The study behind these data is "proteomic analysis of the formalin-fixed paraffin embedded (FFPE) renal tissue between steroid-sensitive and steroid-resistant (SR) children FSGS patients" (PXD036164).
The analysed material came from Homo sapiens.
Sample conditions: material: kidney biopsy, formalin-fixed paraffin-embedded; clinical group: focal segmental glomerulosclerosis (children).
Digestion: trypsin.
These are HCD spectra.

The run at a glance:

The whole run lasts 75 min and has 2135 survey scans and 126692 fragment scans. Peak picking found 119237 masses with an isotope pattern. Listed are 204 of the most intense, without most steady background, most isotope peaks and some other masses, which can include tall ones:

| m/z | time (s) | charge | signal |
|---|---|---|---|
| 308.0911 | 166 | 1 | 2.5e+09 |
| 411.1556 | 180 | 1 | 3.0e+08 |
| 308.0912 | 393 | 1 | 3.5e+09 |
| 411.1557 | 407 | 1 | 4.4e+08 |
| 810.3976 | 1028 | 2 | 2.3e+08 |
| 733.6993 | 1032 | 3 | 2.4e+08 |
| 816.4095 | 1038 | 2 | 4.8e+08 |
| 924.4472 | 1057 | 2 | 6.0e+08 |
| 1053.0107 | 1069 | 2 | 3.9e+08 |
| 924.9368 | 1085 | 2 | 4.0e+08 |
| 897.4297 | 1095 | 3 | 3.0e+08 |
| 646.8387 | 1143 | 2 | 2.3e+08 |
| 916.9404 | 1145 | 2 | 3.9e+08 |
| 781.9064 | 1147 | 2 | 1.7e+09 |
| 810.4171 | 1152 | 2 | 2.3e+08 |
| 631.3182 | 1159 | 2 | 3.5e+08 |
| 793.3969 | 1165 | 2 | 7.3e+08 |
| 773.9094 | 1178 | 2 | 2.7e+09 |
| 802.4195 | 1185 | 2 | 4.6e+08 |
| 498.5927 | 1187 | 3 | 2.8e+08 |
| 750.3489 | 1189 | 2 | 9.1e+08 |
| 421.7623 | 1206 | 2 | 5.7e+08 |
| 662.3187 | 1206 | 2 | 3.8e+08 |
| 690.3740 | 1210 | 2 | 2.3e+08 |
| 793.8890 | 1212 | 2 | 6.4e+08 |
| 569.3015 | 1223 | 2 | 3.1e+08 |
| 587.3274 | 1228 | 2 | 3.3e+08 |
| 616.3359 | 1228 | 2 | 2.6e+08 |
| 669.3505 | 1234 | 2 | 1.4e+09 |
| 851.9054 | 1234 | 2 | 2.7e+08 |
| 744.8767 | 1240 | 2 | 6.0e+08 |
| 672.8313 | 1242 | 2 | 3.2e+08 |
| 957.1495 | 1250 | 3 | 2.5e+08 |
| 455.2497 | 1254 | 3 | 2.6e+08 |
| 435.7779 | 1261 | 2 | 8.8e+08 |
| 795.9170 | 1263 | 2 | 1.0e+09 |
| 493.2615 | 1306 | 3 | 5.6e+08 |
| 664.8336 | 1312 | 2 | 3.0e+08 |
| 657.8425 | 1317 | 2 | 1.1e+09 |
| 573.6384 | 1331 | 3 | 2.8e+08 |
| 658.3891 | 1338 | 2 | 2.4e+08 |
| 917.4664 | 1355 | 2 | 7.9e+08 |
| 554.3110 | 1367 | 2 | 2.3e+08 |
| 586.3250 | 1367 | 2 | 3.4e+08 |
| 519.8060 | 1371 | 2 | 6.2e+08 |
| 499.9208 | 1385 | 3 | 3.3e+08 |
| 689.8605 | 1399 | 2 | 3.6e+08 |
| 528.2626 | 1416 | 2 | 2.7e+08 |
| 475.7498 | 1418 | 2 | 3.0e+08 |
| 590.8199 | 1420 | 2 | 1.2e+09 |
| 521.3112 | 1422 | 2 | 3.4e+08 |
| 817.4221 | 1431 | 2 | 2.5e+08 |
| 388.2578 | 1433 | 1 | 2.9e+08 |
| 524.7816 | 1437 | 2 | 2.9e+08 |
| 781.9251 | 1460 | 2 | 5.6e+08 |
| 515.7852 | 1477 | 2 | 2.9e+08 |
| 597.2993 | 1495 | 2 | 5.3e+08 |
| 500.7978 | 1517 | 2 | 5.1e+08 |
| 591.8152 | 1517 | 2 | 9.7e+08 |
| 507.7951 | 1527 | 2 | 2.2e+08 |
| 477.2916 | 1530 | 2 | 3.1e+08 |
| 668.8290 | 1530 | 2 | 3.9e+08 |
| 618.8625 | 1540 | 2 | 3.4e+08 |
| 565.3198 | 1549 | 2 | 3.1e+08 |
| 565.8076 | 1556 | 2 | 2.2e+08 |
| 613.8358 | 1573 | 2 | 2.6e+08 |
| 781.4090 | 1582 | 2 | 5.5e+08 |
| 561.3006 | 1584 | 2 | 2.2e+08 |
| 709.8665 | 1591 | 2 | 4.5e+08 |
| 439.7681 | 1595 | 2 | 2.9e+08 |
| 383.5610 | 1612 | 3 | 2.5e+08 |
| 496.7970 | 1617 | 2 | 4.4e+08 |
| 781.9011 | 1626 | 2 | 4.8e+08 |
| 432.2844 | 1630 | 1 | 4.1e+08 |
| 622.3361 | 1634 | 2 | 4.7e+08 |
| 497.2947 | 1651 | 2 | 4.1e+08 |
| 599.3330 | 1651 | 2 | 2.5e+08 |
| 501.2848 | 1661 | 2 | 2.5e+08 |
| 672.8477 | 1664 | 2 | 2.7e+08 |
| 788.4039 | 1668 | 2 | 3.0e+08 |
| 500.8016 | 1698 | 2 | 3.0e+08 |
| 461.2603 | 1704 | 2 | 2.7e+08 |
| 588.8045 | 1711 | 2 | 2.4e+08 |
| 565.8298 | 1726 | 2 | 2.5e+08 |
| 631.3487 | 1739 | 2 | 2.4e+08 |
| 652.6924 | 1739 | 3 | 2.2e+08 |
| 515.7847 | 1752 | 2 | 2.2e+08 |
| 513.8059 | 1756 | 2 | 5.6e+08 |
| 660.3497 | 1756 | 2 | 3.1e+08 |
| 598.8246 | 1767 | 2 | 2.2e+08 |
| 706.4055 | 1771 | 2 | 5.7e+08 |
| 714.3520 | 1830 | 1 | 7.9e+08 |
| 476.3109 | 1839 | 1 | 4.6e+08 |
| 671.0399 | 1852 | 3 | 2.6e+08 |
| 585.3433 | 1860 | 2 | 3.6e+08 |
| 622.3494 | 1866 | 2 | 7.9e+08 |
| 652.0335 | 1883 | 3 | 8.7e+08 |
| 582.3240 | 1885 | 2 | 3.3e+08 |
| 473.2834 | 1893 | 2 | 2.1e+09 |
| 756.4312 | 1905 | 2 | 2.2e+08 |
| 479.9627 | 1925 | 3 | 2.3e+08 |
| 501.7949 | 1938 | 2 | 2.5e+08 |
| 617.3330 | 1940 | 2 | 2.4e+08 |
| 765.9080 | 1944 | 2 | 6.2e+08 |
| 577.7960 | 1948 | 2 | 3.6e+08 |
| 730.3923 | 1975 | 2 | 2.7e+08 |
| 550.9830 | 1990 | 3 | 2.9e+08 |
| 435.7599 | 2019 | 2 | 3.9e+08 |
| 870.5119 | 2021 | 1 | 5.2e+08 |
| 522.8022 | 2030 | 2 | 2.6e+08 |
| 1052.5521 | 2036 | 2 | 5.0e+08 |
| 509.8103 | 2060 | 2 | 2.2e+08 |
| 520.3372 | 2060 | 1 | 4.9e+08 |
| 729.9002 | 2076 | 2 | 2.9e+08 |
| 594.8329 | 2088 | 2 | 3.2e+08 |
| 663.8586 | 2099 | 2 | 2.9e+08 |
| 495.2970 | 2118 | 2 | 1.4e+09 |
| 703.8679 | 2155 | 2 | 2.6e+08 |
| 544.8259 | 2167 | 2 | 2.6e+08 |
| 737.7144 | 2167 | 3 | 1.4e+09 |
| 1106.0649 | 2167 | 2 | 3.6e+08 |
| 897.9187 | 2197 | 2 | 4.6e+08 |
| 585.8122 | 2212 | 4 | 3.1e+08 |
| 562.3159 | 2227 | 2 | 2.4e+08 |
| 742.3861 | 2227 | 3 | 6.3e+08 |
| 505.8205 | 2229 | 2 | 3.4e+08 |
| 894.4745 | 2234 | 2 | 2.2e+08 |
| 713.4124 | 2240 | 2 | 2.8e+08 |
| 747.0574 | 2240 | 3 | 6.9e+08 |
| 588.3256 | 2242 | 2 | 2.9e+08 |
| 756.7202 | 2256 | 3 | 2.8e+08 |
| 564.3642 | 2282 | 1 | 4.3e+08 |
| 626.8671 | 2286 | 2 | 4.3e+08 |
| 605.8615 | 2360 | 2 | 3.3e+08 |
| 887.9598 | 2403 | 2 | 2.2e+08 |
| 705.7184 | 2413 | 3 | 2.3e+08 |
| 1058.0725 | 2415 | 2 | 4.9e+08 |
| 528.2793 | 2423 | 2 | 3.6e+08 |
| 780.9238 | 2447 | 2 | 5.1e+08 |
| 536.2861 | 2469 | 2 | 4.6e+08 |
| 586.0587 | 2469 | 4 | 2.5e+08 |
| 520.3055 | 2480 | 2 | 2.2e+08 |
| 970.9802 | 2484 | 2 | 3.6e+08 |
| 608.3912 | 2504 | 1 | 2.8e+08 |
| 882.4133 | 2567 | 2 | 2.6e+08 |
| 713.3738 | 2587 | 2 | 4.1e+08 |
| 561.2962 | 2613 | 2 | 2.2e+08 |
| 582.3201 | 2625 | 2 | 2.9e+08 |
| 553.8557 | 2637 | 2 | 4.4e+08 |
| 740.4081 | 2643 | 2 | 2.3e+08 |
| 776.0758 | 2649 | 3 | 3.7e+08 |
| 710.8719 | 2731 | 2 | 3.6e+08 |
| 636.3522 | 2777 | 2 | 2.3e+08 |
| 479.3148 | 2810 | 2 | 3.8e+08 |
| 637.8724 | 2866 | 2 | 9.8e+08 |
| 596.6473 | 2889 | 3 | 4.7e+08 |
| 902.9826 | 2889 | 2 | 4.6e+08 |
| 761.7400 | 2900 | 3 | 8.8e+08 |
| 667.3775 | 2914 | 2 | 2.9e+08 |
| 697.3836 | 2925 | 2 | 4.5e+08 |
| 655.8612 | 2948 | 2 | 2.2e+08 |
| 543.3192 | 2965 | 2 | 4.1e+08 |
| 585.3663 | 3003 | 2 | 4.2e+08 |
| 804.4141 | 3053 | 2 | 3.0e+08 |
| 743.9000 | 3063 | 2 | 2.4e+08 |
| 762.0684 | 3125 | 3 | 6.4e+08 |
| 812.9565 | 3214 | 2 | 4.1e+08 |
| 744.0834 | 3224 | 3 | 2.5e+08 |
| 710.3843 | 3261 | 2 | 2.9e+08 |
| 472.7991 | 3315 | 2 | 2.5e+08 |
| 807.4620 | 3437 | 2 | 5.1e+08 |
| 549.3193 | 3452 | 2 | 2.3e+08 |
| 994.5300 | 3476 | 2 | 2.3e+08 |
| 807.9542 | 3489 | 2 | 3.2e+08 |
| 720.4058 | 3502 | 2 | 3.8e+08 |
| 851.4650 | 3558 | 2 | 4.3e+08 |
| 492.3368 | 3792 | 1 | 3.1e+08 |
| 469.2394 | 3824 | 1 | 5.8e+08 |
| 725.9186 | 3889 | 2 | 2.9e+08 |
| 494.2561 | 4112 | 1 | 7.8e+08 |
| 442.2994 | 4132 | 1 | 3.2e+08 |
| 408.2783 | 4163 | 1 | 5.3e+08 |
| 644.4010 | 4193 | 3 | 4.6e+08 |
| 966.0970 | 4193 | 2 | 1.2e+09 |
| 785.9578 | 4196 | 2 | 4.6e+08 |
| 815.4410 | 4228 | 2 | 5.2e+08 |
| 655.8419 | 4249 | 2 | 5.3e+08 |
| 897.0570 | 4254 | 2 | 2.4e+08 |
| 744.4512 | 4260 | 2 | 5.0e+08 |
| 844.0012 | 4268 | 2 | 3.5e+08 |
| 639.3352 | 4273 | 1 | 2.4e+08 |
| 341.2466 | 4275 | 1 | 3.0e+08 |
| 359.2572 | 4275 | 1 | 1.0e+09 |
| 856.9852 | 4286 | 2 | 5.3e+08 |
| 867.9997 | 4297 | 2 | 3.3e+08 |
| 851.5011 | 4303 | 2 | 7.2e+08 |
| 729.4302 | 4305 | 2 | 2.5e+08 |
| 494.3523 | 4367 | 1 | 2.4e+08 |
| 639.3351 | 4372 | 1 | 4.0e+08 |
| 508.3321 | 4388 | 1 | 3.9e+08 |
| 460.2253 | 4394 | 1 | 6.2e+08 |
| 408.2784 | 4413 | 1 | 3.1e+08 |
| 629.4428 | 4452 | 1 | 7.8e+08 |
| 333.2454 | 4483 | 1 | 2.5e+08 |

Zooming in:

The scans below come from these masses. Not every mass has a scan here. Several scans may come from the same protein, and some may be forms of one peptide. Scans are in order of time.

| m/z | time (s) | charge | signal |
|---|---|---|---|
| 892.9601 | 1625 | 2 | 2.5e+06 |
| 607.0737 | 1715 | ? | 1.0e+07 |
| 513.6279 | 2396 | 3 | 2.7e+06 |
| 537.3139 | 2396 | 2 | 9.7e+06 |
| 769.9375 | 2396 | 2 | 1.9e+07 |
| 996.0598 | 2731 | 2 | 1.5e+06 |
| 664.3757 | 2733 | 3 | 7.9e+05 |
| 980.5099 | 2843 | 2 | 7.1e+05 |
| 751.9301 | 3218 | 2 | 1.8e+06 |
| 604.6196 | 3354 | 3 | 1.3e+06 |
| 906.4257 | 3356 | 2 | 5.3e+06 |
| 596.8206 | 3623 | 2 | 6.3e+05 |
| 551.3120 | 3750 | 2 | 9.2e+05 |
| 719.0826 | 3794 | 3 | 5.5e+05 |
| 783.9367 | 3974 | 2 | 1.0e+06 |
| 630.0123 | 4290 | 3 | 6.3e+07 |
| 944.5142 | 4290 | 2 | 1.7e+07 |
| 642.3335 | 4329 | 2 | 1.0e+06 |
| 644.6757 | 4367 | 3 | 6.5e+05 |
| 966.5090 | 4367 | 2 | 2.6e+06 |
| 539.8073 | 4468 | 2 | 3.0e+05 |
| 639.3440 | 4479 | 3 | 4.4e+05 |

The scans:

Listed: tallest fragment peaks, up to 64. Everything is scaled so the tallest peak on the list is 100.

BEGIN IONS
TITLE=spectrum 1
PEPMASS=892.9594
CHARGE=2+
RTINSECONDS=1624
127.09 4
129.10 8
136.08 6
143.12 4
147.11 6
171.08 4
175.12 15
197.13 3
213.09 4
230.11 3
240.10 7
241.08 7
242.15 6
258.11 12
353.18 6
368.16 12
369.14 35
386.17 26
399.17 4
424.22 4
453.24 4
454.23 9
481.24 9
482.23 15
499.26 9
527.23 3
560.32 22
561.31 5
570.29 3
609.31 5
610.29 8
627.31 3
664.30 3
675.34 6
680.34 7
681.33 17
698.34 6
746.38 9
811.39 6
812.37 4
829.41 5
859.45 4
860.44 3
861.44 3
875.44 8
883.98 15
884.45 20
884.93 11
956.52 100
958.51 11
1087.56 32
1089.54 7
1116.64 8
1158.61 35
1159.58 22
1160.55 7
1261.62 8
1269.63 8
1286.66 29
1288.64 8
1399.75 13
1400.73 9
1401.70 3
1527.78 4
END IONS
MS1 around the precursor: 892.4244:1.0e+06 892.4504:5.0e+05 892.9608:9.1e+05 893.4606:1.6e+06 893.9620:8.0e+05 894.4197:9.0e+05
Leading candidate: QEQIQAMPLADSQAVR
Estimated confidence: almost certain, 99%
From: Plectin (PLEC, Q15149)
Ion assignments:
956.52 → y9+
369.14 → b3-NH3+
1158.61 → y11+
1087.56 → y10+
1286.66 → y12+
386.17 → b3+
560.32 → y5+
884.45 → precursor-NH3++
681.33 → b6-NH3+
482.23 → b4-NH3+
175.12 → y1+
1399.75 → y13+
258.11 → b2+
368.16 → b3-H2O+
746.38 → y7+
499.26 → b4+
481.24 → b4-H2O+
610.29 → b5-NH3+
1269.63 → y12-NH3+
240.10 → b2-H2O+
241.08 → b2-NH3+
680.34 → b6-H2O+
242.15 → internal QI
675.34 → y6+
811.39 → b7-H2O+
698.34 → b6+
812.37 → b7-NH3+
859.45 → y8+
1527.78 → y14+
230.11 → a2+
627.31 → b5+

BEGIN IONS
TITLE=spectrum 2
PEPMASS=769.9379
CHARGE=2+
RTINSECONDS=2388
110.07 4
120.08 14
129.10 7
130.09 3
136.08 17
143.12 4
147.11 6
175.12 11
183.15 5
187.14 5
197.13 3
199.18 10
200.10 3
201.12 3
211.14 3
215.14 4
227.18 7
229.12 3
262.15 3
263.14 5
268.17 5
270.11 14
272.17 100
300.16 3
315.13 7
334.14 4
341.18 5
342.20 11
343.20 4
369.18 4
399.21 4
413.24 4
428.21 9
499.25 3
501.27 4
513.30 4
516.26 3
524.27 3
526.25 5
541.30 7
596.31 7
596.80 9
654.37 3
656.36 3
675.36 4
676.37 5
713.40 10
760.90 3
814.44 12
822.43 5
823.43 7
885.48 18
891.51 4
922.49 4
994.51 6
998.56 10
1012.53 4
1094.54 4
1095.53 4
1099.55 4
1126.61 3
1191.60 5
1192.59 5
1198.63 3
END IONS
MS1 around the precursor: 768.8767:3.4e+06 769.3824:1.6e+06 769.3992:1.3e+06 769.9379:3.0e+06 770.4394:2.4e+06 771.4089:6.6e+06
Leading candidate: LLDAQLATGGIVDPR
Estimated confidence: almost certain, 99%
From: Plectin (PLEC, Q15149)
Ion assignments:
272.17 → y2+
885.48 → y9+
814.44 → y8+
175.12 → y1+
342.20 → b3+
199.18 → a2+
998.56 → y10+
713.40 → y7+
428.21 → internal LDAQ
315.13 → internal DAQ
541.30 → b5+
227.18 → b2+
399.21 → y8-NH3++
343.20 → internal LATG
413.24 → b4+
201.12 → internal LD-CO
524.27 → b5-NH3+
1126.61 → y11+
300.16 → internal LDA
200.10 → internal AQ
229.12 → internal LD

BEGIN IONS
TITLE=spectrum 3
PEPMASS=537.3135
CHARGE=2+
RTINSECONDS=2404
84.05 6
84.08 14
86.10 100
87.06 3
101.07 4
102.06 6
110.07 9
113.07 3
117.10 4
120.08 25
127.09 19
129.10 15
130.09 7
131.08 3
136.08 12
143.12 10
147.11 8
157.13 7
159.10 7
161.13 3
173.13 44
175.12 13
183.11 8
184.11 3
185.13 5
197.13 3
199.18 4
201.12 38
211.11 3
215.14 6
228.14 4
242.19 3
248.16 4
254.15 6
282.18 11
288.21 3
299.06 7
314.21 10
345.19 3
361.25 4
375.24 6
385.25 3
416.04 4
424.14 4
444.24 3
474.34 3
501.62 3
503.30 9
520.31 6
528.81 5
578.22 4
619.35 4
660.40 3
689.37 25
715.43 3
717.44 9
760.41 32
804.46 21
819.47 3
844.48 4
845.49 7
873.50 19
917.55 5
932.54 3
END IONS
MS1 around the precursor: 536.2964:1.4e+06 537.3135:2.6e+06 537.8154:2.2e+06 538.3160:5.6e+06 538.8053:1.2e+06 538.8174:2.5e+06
Leading candidate: SLLAWQSLR
Estimated confidence: almost certain, 99%
From: Plectin (PLEC, Q15149)
Ion assignments:
86.10 → immonium L/I
173.13 → a2+
201.12 → b2+
760.41 → y6+
689.37 → y5+
873.50 → y7+
175.12 → y1+
503.30 → y4+
183.11 → b2-H2O+
157.13 → internal LA-CO
84.05 → immonium Q-NH3
375.24 → y3+
185.13 → internal LA
101.07 → immonium Q
288.21 → y2+
345.19 → y5++

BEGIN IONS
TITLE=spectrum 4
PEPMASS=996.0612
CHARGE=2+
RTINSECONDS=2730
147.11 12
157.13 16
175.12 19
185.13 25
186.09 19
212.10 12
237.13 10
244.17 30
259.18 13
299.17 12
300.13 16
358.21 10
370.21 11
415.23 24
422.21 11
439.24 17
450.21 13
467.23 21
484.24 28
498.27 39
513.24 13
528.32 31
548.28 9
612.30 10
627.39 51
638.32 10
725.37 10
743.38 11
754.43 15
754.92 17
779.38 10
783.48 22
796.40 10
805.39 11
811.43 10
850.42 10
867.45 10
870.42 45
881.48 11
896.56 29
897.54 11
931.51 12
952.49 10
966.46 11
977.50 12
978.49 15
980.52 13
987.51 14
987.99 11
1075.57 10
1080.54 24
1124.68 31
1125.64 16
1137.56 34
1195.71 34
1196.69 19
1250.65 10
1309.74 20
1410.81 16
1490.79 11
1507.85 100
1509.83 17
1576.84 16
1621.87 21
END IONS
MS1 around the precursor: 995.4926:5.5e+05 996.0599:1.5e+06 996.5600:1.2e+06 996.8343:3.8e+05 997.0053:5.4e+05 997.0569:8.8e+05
Leading candidate: ALGQNPTNAEVLK[Formyl]VLGNPK
Estimated confidence: highly likely, 90%
From: Myosin light polypeptide 6 (MYL6, P60660) (or a close relative)
Ion assignments:
1507.85 → y14+
627.39 → y6+
1195.71 → y11+
528.32 → y5+
1124.68 → y10+
244.17 → y2+
896.56 → y8+
484.24 → b5+
185.13 → b2+
415.23 → y4+
783.48 → y7+
467.23 → b5-NH3+
1621.87 → y15+
1309.74 → y12+
186.09 → internal GQ
157.13 → a2+
1410.81 → y13+
754.43 → y14++
147.11 → y1+
212.10 → internal NP
299.17 → internal LGQ
370.21 → b4+
850.42 → b9-NH3+
779.38 → b8-NH3+
612.30 → internal PTNAEV
867.45 → b9+
796.40 → b8+
358.21 → y3+
811.43 → y15++

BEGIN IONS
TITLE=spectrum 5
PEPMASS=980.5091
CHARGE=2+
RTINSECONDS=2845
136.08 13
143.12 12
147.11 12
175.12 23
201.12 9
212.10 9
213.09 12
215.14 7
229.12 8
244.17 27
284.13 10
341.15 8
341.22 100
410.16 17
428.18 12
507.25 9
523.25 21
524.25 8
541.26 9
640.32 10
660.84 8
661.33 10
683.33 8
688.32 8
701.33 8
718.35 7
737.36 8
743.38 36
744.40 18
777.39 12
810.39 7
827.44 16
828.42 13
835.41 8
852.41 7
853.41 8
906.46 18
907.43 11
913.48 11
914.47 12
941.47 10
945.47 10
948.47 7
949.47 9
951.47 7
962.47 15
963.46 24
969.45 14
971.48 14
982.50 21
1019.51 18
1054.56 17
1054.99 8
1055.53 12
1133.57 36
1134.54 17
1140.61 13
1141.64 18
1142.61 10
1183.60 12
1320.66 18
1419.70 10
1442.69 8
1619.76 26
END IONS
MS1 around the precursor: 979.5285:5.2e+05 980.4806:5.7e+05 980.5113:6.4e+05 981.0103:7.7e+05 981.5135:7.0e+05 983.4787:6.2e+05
Leading candidate: [Formyl]-SPAGSIVHELNPNFQPPK
Estimated confidence: more likely than not, 80%
From: Asparagine--tRNA ligase, cytoplasmic (NARS1, O43776), if the peptide is right
Ion assignments:
341.22 → y3+
1133.57 → b11+
244.17 → y2+
1619.76 → b15+
523.25 → b6-H2O+
1320.66 → y11+
1019.51 → b10+
410.16 → b5-H2O+
1054.56 → y9+
827.44 → y7+
971.48 → precursor-H2O++
777.39 → b8+
1183.60 → y10+
147.11 → y1+
428.18 → b5+
213.09 → b2+
914.47 → y17-NH3++
907.43 → b17++
941.47 → y8+
284.13 → b3+
640.32 → b7+
541.26 → b6+
212.10 → internal NP
201.12 → internal SI
660.84 → y11++
737.36 → b14-H2O++
341.15 → b4+
810.39 → b15++

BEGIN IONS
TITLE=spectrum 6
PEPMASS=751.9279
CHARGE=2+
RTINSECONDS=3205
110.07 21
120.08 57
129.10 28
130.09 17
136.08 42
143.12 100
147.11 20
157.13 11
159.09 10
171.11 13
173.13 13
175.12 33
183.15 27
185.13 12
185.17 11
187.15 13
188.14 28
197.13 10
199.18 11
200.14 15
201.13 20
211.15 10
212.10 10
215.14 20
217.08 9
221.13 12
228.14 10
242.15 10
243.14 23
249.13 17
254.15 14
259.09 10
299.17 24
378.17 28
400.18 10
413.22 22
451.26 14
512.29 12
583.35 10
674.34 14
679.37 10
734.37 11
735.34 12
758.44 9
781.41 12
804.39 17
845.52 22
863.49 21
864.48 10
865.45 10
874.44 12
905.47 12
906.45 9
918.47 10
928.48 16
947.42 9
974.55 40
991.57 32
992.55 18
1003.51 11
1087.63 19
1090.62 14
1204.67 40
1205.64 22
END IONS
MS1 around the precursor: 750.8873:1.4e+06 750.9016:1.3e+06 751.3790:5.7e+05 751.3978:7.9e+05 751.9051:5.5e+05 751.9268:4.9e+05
Leading candidate: [Carbamidomethyl]-LQNVQIALDYLR
Estimated confidence: highly likely, 90%
From: Plectin (PLEC, Q15149)
Ion assignments:
143.12 → a1+
136.08 → immonium Y
974.55 → y8-NH3+
1204.67 → y10+
175.12 → y1+
991.57 → y8+
299.17 → b2+
413.22 → b3+
863.49 → y7+
451.26 → y3+
1090.62 → y9+
171.11 → b1+
512.29 → b4+
679.37 → y5+

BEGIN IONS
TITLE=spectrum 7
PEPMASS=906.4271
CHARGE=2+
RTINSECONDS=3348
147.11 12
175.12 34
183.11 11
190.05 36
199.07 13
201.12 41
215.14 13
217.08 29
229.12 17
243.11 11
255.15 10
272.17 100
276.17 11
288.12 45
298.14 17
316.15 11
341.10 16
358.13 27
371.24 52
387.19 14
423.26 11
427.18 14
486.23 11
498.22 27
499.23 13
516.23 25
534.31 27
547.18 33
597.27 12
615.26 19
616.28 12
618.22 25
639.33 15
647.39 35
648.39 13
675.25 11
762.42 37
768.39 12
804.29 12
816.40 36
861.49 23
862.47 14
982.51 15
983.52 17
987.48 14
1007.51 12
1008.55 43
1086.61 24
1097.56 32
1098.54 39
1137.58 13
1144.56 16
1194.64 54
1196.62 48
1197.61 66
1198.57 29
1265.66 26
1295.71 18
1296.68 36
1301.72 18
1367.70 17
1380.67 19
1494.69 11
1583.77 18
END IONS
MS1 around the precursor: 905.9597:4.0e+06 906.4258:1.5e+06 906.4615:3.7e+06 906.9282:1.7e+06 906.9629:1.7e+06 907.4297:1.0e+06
Leading candidate: [Acetyl]-M[Oxidation]QNDAGEFVDLYVPR
Estimated confidence: almost certain, 99%
From: Small ribosomal subunit protein eS21 (RPS21, P63220)
Ion assignments:
272.17 → y2+
1194.64 → y10+
371.24 → y3+
1008.55 → y8+
762.42 → y6+
190.05 → b1+
647.39 → y5+
175.12 → y1+
547.18 → b4+
534.31 → y4+
1265.66 → y11+
618.22 → b5+
861.49 → y7+
1380.67 → y12+
1137.58 → y9+
804.29 → b7+
675.25 → b6+
255.15 → y2-NH3+
Apparently also in the isolation window: EVSEAVVDTLESEYLK, charge 2, m/z 905.96; its peaks: y1+ 147.11, b2+ 229.12, b3+ 316.15, y3+ 423.26, b5+ 516.23, y6+ 768.39, y8+ 982.51

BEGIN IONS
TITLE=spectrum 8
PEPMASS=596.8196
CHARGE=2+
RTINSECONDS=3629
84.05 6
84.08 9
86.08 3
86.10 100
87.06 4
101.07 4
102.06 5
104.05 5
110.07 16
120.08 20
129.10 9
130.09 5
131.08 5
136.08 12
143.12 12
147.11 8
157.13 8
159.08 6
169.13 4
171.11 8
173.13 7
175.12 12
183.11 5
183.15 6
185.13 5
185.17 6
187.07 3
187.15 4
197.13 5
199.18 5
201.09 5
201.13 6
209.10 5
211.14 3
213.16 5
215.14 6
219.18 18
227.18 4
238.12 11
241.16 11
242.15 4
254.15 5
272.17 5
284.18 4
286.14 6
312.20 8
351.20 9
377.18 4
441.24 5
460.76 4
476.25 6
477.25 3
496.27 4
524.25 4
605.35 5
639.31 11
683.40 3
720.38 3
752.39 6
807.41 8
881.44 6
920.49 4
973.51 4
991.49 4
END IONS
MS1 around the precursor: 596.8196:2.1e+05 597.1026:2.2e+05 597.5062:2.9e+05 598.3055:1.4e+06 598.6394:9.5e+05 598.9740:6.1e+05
Leading candidate: [Formyl]-VLAELYVSDR
Estimated confidence: highly likely, 85%
From: Asparagine--tRNA ligase, cytoplasmic (NARS1, O43776)
Ion assignments:
86.10 → immonium L/I
175.12 → y1+
136.08 → immonium Y
639.31 → y5+
241.16 → b2+
312.20 → b3+
881.44 → y7+
752.39 → y6+
84.05 → immonium E-H2O
476.25 → y4+
102.06 → immonium E
213.16 → a2+
441.24 → b4+
377.18 → y3+

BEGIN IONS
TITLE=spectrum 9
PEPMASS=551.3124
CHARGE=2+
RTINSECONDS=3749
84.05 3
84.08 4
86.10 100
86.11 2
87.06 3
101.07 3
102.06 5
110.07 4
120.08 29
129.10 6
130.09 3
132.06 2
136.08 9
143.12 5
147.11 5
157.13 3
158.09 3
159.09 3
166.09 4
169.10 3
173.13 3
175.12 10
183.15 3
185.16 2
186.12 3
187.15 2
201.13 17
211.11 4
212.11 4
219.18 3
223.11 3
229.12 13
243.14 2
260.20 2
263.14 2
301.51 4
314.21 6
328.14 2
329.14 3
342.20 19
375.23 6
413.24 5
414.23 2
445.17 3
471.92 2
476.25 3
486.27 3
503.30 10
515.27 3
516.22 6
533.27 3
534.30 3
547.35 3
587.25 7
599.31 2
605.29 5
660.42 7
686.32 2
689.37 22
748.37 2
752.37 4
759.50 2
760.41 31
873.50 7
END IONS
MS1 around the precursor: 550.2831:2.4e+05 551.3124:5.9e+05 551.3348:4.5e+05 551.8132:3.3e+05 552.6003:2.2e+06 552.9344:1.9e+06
Compared with scan 3, the neutral mass is about 28.00 Da heavier. Shared peaks include scan 3's y1+, y3+, y4+, y5+, y6+ and y7+. Moved by the same mass: scan 3's b2+ to 229.12.
Leading candidate: [Formyl]-SLLAWQSLR
Estimated confidence: highly likely, 85%
From: Plectin (PLEC, Q15149)
Ion assignments:
86.10 → immonium L/I
760.41 → y6+
689.37 → y5+
342.20 → b3+
201.13 → a2+
229.12 → b2+
175.12 → y1+
503.30 → y4+
873.50 → y7+
375.23 → y3+
314.21 → a3+
413.24 → b4+
211.11 → b2-H2O+
101.07 → immonium Q
159.09 → immonium W
84.05 → immonium Q-NH3
158.09 → y1-NH3+
486.27 → y4-NH3+
599.31 → b5+

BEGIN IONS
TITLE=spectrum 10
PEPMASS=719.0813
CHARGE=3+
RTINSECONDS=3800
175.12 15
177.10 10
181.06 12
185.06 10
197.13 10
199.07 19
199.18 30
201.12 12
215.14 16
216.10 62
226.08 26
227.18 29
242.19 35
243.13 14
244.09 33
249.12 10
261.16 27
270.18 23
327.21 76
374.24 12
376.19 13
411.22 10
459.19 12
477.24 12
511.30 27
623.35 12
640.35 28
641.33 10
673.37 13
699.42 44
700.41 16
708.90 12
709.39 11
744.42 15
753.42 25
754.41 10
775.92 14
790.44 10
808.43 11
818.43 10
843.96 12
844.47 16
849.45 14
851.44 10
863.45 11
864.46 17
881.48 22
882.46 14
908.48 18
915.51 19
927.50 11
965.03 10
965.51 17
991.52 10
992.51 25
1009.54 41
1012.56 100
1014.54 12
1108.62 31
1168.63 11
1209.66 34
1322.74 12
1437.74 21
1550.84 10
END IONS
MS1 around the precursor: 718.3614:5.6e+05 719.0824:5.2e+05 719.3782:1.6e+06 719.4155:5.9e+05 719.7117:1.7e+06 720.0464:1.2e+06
Leading candidate: LLLEAQAATGFLLDPVK[Methyl]GER
Estimated confidence: less likely, 25%
Not ruled out: LLLEAQAATGFLLDPVKGE[Methyl]R [less likely, 10%]
The site of the modification is ambiguous.
From: Plectin (PLEC, Q15149), if the peptide is right
Ion assignments under the best match:
1012.56 → y19-H2O++
699.42 → y6+
199.18 → a2+
227.18 → b2+
908.48 → y17++
844.47 → y16++ isotope
744.42 → y14++
175.12 → y1+
673.37 → y12++
843.96 → y16++
708.90 → y13++
808.43 → y15++
965.03 → y18++

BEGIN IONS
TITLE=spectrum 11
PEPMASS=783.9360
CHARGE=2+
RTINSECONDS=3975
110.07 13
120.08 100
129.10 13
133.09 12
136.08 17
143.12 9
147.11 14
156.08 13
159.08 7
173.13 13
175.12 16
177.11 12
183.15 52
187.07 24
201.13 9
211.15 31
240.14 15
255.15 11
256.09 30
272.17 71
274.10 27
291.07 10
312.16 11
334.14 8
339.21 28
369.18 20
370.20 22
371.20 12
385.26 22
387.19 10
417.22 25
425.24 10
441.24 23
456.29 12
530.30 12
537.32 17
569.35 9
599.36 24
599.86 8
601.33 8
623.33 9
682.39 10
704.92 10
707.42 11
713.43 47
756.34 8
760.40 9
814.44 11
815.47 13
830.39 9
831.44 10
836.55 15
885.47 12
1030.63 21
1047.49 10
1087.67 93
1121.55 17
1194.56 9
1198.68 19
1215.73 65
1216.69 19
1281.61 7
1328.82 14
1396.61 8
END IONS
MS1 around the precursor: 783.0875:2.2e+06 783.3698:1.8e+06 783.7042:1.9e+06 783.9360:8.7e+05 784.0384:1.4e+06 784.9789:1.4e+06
Leading candidate: [Formyl]-LLDAQLATGGIVDPR
Estimated confidence: about even, 40%
From: Plectin (PLEC, Q15149), if the peptide is right
Ion assignments:
272.17 → y2+
599.36 → y5+
441.24 → b4+
370.20 → b3+
175.12 → y1+
255.15 → y2-NH3+
814.44 → y8+
682.39 → b6+

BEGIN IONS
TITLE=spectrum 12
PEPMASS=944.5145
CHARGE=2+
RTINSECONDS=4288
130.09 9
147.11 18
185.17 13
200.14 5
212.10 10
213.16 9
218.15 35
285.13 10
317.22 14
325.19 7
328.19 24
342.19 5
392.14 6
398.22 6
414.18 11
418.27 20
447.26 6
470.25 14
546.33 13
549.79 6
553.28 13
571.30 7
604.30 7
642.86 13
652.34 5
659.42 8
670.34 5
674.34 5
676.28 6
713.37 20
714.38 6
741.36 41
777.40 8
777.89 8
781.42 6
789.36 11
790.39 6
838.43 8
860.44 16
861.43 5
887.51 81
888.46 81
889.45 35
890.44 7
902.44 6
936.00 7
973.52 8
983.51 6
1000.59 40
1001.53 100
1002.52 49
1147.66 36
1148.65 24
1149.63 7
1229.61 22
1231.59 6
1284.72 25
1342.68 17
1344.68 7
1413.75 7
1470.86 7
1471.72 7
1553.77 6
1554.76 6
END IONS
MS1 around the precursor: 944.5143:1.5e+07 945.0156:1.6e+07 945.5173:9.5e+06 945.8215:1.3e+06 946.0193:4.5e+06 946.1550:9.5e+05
Leading candidate: VLDFEHFLPMLQTVAK
Estimated confidence: almost certain, 99%
From: Myosin light polypeptide 6 (MYL6, P60660)
Ion assignments:
887.51 → y8+
741.36 → b6+
1000.59 → y9+
1147.66 → y10+
218.15 → y2+
1284.72 → y11+
328.19 → b3+
1229.61 → b10+
418.27 → y4+
713.37 → a6+
147.11 → y1+
1342.68 → b11+
470.25 → internal PMLQ
317.22 → y3+
642.86 → y11++
185.17 → a2+
546.33 → y5+
414.18 → internal FEH
285.13 → internal HF
130.09 → y1-NH3+
213.16 → b2+
659.42 → y6+
777.40 → b13-H2O++
777.89 → b13-NH3++
838.43 → y14++
1413.75 → y12+
604.30 → b5+
936.00 → precursor-NH3++
549.79 → b9++
398.22 → internal HFL
1554.76 → b13-NH3+
983.51 → b8-H2O+
1553.77 → b13-H2O+
200.14 → y2-H2O+
342.19 → internal LPM

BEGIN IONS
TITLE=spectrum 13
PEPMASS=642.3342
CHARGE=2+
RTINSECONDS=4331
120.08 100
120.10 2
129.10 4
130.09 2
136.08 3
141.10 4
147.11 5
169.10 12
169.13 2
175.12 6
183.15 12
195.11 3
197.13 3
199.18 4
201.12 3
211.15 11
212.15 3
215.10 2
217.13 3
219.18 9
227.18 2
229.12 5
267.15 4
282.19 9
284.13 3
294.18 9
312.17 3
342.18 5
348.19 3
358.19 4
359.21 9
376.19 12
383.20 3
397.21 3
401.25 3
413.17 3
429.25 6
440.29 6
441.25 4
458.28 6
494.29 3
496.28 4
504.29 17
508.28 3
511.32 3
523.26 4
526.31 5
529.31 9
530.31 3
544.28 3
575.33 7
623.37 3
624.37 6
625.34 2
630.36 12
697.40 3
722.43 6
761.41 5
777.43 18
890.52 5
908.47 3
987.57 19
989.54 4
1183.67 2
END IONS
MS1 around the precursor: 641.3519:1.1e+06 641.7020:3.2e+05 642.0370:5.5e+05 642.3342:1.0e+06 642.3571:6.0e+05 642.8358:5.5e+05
Leading candidate: [Formyl]-TVFFWAPIM[Oxidation]K
Estimated confidence: more likely than not, 70%
Not ruled out: [Formyl]-TVFFWAP[Oxidation]IMK [less likely, 20%]
The site of the modification is ambiguous.
From: Mitochondrial pyruvate carrier 2 (MPC2, O95563)
Ion assignments under the best match:
120.08 → immonium F
504.29 → y4+
376.19 → b3+
575.33 → y5+
440.29 → y4-CH4SO+
761.41 → y6+
147.11 → y1+
229.12 → b2+
129.10 → y1-H2O+
523.26 → b4+
201.12 → a2+
908.47 → y7+
348.19 → a3+
130.09 → y1-NH3+

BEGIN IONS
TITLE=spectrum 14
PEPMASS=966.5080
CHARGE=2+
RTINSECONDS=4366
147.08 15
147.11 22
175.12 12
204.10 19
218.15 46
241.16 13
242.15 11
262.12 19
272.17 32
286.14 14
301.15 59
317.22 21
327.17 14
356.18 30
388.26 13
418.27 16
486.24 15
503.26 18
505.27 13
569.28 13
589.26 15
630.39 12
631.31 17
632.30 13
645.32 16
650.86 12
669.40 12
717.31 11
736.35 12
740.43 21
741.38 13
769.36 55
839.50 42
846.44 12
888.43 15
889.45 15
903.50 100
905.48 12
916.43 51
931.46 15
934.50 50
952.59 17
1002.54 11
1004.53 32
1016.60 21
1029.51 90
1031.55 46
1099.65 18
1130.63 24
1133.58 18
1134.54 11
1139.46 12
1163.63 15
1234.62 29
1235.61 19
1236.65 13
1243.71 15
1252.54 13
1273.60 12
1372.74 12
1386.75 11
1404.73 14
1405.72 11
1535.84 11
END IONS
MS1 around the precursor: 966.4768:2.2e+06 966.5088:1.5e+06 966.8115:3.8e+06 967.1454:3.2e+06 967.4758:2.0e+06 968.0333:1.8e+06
Compared with scan 12, the neutral mass is about 43.99 Da heavier. Shared peaks include that scan's y1+, y2+, y3+ and y4+. Moved by the same mass: scan 12's b10+ to 1273.60.
Leading candidate: [Formyl]-VLDFEHFLPM[Oxidation]LQTVAK
Estimated confidence: more likely than not, 70%
Not ruled out: [Formyl]-VLDFEHFLP[Oxidation]MLQTVAK [less likely, 15%]
The site of the modification is ambiguous.
From: Myosin light polypeptide 6 (MYL6, P60660)
Ion assignments under the best match:
903.50 → y8+
1029.51 → b8+
769.36 → b6+
916.43 → b7+
934.50 → precursor-CH4SO++
218.15 → y2+
839.50 → y8-CH4SO+
356.18 → b3+
147.11 → y1+
317.22 → y3+
1016.60 → y9+
503.26 → b4+
1099.65 → y10-CH4SO+
952.59 → y9-CH4SO+
418.27 → y4+
486.24 → internal PM[Oxidation]LQ
888.43 → a7+
632.30 → b5+
241.16 → b2+
650.86 → y11++
1273.60 → b10+
846.44 → y14++

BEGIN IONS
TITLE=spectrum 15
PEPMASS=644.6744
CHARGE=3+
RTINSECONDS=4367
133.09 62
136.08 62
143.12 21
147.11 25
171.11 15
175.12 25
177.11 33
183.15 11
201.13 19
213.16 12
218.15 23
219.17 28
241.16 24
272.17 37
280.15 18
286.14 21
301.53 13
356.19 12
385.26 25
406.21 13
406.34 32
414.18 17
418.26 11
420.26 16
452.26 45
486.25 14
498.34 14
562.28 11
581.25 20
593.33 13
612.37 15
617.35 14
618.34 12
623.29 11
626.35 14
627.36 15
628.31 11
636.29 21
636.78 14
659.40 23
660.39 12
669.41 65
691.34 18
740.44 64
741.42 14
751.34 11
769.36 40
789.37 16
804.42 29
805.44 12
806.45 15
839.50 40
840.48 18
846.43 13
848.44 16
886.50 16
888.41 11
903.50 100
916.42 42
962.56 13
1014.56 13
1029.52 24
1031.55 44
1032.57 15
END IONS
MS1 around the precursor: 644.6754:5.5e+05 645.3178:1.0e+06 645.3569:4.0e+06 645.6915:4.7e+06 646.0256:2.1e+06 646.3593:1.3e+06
Relative to scan 12, this peptide measures about 43.99 Da heavier. The peaks in common include scan 12's y1+, y2+ and y6+.
Leading candidate: [Formyl]-VLDFEHFLPM[Oxidation]LQTVAK
Estimated confidence: more likely than not, 80%
From: Myosin light polypeptide 6 (MYL6, P60660), if the peptide is right
Ion assignments:
903.50 → y8+
452.26 → y8++
916.42 → b7+
839.50 → y8-CH4SO+
769.36 → b6+
147.11 → y1+
1029.52 → b8+
241.16 → b2+
659.40 → y6+
218.15 → y2+
201.13 → y2-NH3+
414.18 → internal FEH
420.26 → y8-CH4SO++
806.45 → y7+
846.43 → y14++
213.16 → a2+
356.19 → b3+
751.34 → b6-H2O+

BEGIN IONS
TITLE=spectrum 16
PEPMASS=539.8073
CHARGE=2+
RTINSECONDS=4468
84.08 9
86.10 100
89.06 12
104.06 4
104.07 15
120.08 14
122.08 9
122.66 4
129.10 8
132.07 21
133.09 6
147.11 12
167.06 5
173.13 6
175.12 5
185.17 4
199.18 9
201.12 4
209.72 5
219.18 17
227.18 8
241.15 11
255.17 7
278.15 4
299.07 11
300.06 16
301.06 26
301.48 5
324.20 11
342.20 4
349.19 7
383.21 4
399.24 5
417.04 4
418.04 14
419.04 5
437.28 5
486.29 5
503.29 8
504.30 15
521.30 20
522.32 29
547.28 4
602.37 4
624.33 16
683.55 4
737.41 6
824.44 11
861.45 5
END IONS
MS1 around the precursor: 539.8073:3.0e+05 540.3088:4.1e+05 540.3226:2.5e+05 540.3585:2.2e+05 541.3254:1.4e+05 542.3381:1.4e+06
Leading candidate: [Formyl]-LISLFQAMK
Estimated confidence: highly likely, 90%
From: Plectin (PLEC, Q15149)
Ion assignments:
86.10 → immonium L/I
624.33 → y5+
120.08 → immonium F
147.11 → y1+
324.20 → b3-H2O+
824.44 → y7+
84.08 → immonium K-NH3
129.10 → y1-H2O+
227.18 → a2+
349.19 → y3+
255.17 → b2+
737.41 → y6+
437.28 → b4-H2O+
342.20 → b3+
278.15 → y2+
602.37 → b5+
104.06 → immonium M

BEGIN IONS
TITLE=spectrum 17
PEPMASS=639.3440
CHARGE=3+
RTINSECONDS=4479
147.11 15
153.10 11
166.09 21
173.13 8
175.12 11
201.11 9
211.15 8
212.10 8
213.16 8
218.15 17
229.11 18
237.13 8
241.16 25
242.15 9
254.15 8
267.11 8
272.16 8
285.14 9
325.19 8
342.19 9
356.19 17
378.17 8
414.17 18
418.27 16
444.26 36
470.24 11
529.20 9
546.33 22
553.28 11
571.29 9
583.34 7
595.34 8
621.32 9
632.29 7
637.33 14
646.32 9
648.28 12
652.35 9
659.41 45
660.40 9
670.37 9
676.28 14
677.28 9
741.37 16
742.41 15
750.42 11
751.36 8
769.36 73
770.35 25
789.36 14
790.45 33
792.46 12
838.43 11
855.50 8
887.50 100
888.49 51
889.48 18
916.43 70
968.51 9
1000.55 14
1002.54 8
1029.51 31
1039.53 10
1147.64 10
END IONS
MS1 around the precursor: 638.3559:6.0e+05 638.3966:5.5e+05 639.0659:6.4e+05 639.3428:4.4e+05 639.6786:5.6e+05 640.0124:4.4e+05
Against scan 12, the neutral mass is about 28.00 Da heavier. The peaks in common include that scan's y1+, y2+, y4+, y5+, y6+, y8+, y10+ and y14++. Moved by the same mass: scan 12's b2+ to 241.16, b3+ to 356.19, b5+ to 632.29, b6+ to 769.36.
Leading candidate: [Formyl]-VLDFEHFLPMLQTVAK
Estimated confidence: highly likely, 85%
From: Myosin light polypeptide 6 (MYL6, P60660)
Ion assignments:
887.50 → y8+
769.36 → b6+
916.43 → b7+
659.41 → y6+
444.26 → y8++
790.45 → y7+
1029.51 → b8+
241.16 → b2+
546.33 → y5+
218.15 → y2+
356.19 → b3+
418.27 → y4+
741.37 → b12-NH3++
147.11 → y1+
470.24 → internal PMLQ
838.43 → y14++
1147.64 → y10+
342.19 → internal LPM
242.15 → internal LQ
529.20 → internal DFEH
670.37 → internal PMLQTV
571.29 → internal PMLQT
267.11 → internal EH
213.16 → a2+
211.15 → internal LP
632.29 → b5+

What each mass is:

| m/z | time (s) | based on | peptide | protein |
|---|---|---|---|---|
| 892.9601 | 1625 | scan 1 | QEQIQAMPLADSQAVR | PLEC |
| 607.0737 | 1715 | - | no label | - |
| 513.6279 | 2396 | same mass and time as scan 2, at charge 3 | LLDAQLATGGIVDPR | PLEC |
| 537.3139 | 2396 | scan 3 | SLLAWQSLR | PLEC |
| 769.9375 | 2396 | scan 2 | LLDAQLATGGIVDPR | PLEC |
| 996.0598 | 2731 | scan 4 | ALGQNPTNAEVLK[Formyl]VLGNPK | MYL6 (or a close relative) |
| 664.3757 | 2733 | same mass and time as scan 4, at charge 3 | ALGQNPTNAEVLK[Formyl]VLGNPK | MYL6 (or a close relative) |
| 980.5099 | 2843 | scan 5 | [Formyl]-SPAGSIVHELNPNFQPPK (uncertain) | NARS1, if the peptide is right |
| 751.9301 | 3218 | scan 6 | [Carbamidomethyl]-LQNVQIALDYLR | PLEC |
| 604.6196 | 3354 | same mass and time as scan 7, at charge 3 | [Acetyl]-M[Oxidation]QNDAGEFVDLYVPR | RPS21 |
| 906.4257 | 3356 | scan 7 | [Acetyl]-M[Oxidation]QNDAGEFVDLYVPR | RPS21 |
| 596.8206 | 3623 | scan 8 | [Formyl]-VLAELYVSDR | NARS1 |
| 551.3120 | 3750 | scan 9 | [Formyl]-SLLAWQSLR | PLEC |
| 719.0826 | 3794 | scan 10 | LLLEAQAATGFLLDPVK[Methyl]GER (only a guess) | PLEC, if the peptide is right |
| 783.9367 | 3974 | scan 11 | [Formyl]-LLDAQLATGGIVDPR (only a guess) | PLEC, if the peptide is right |
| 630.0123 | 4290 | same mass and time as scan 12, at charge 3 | VLDFEHFLPMLQTVAK | MYL6 |
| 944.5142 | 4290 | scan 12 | VLDFEHFLPMLQTVAK | MYL6 |
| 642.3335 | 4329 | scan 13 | [Formyl]-TVFFWAPIM[Oxidation]K (site uncertain) | MPC2 |
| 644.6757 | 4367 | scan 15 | [Formyl]-VLDFEHFLPM[Oxidation]LQTVAK (uncertain) | MYL6, if the peptide is right |
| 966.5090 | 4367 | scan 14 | [Formyl]-VLDFEHFLPM[Oxidation]LQTVAK (site uncertain) | MYL6 |
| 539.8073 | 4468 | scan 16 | [Formyl]-LISLFQAMK | PLEC |
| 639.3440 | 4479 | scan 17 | [Formyl]-VLDFEHFLPMLQTVAK | MYL6 |

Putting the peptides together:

- Scans 1, 2, 3, 6, 9 and 16: 5 peptides of Plectin (PLEC, Q15149). These scans cover residues 237-248, 1029-1037, 1367-1382, 3936-3950 and 4159-4167 of its 4684 residues. Scans 10 and 11 may belong here too.
- Scans 4, 12, 14 and 17: 2 peptides of Myosin light polypeptide 6 (MYL6, P60660). These scans cover residues 38-56 and 64-79 of its 151 residues. 1 of the peptides could also come from a close relative. Scan 15 may belong here too.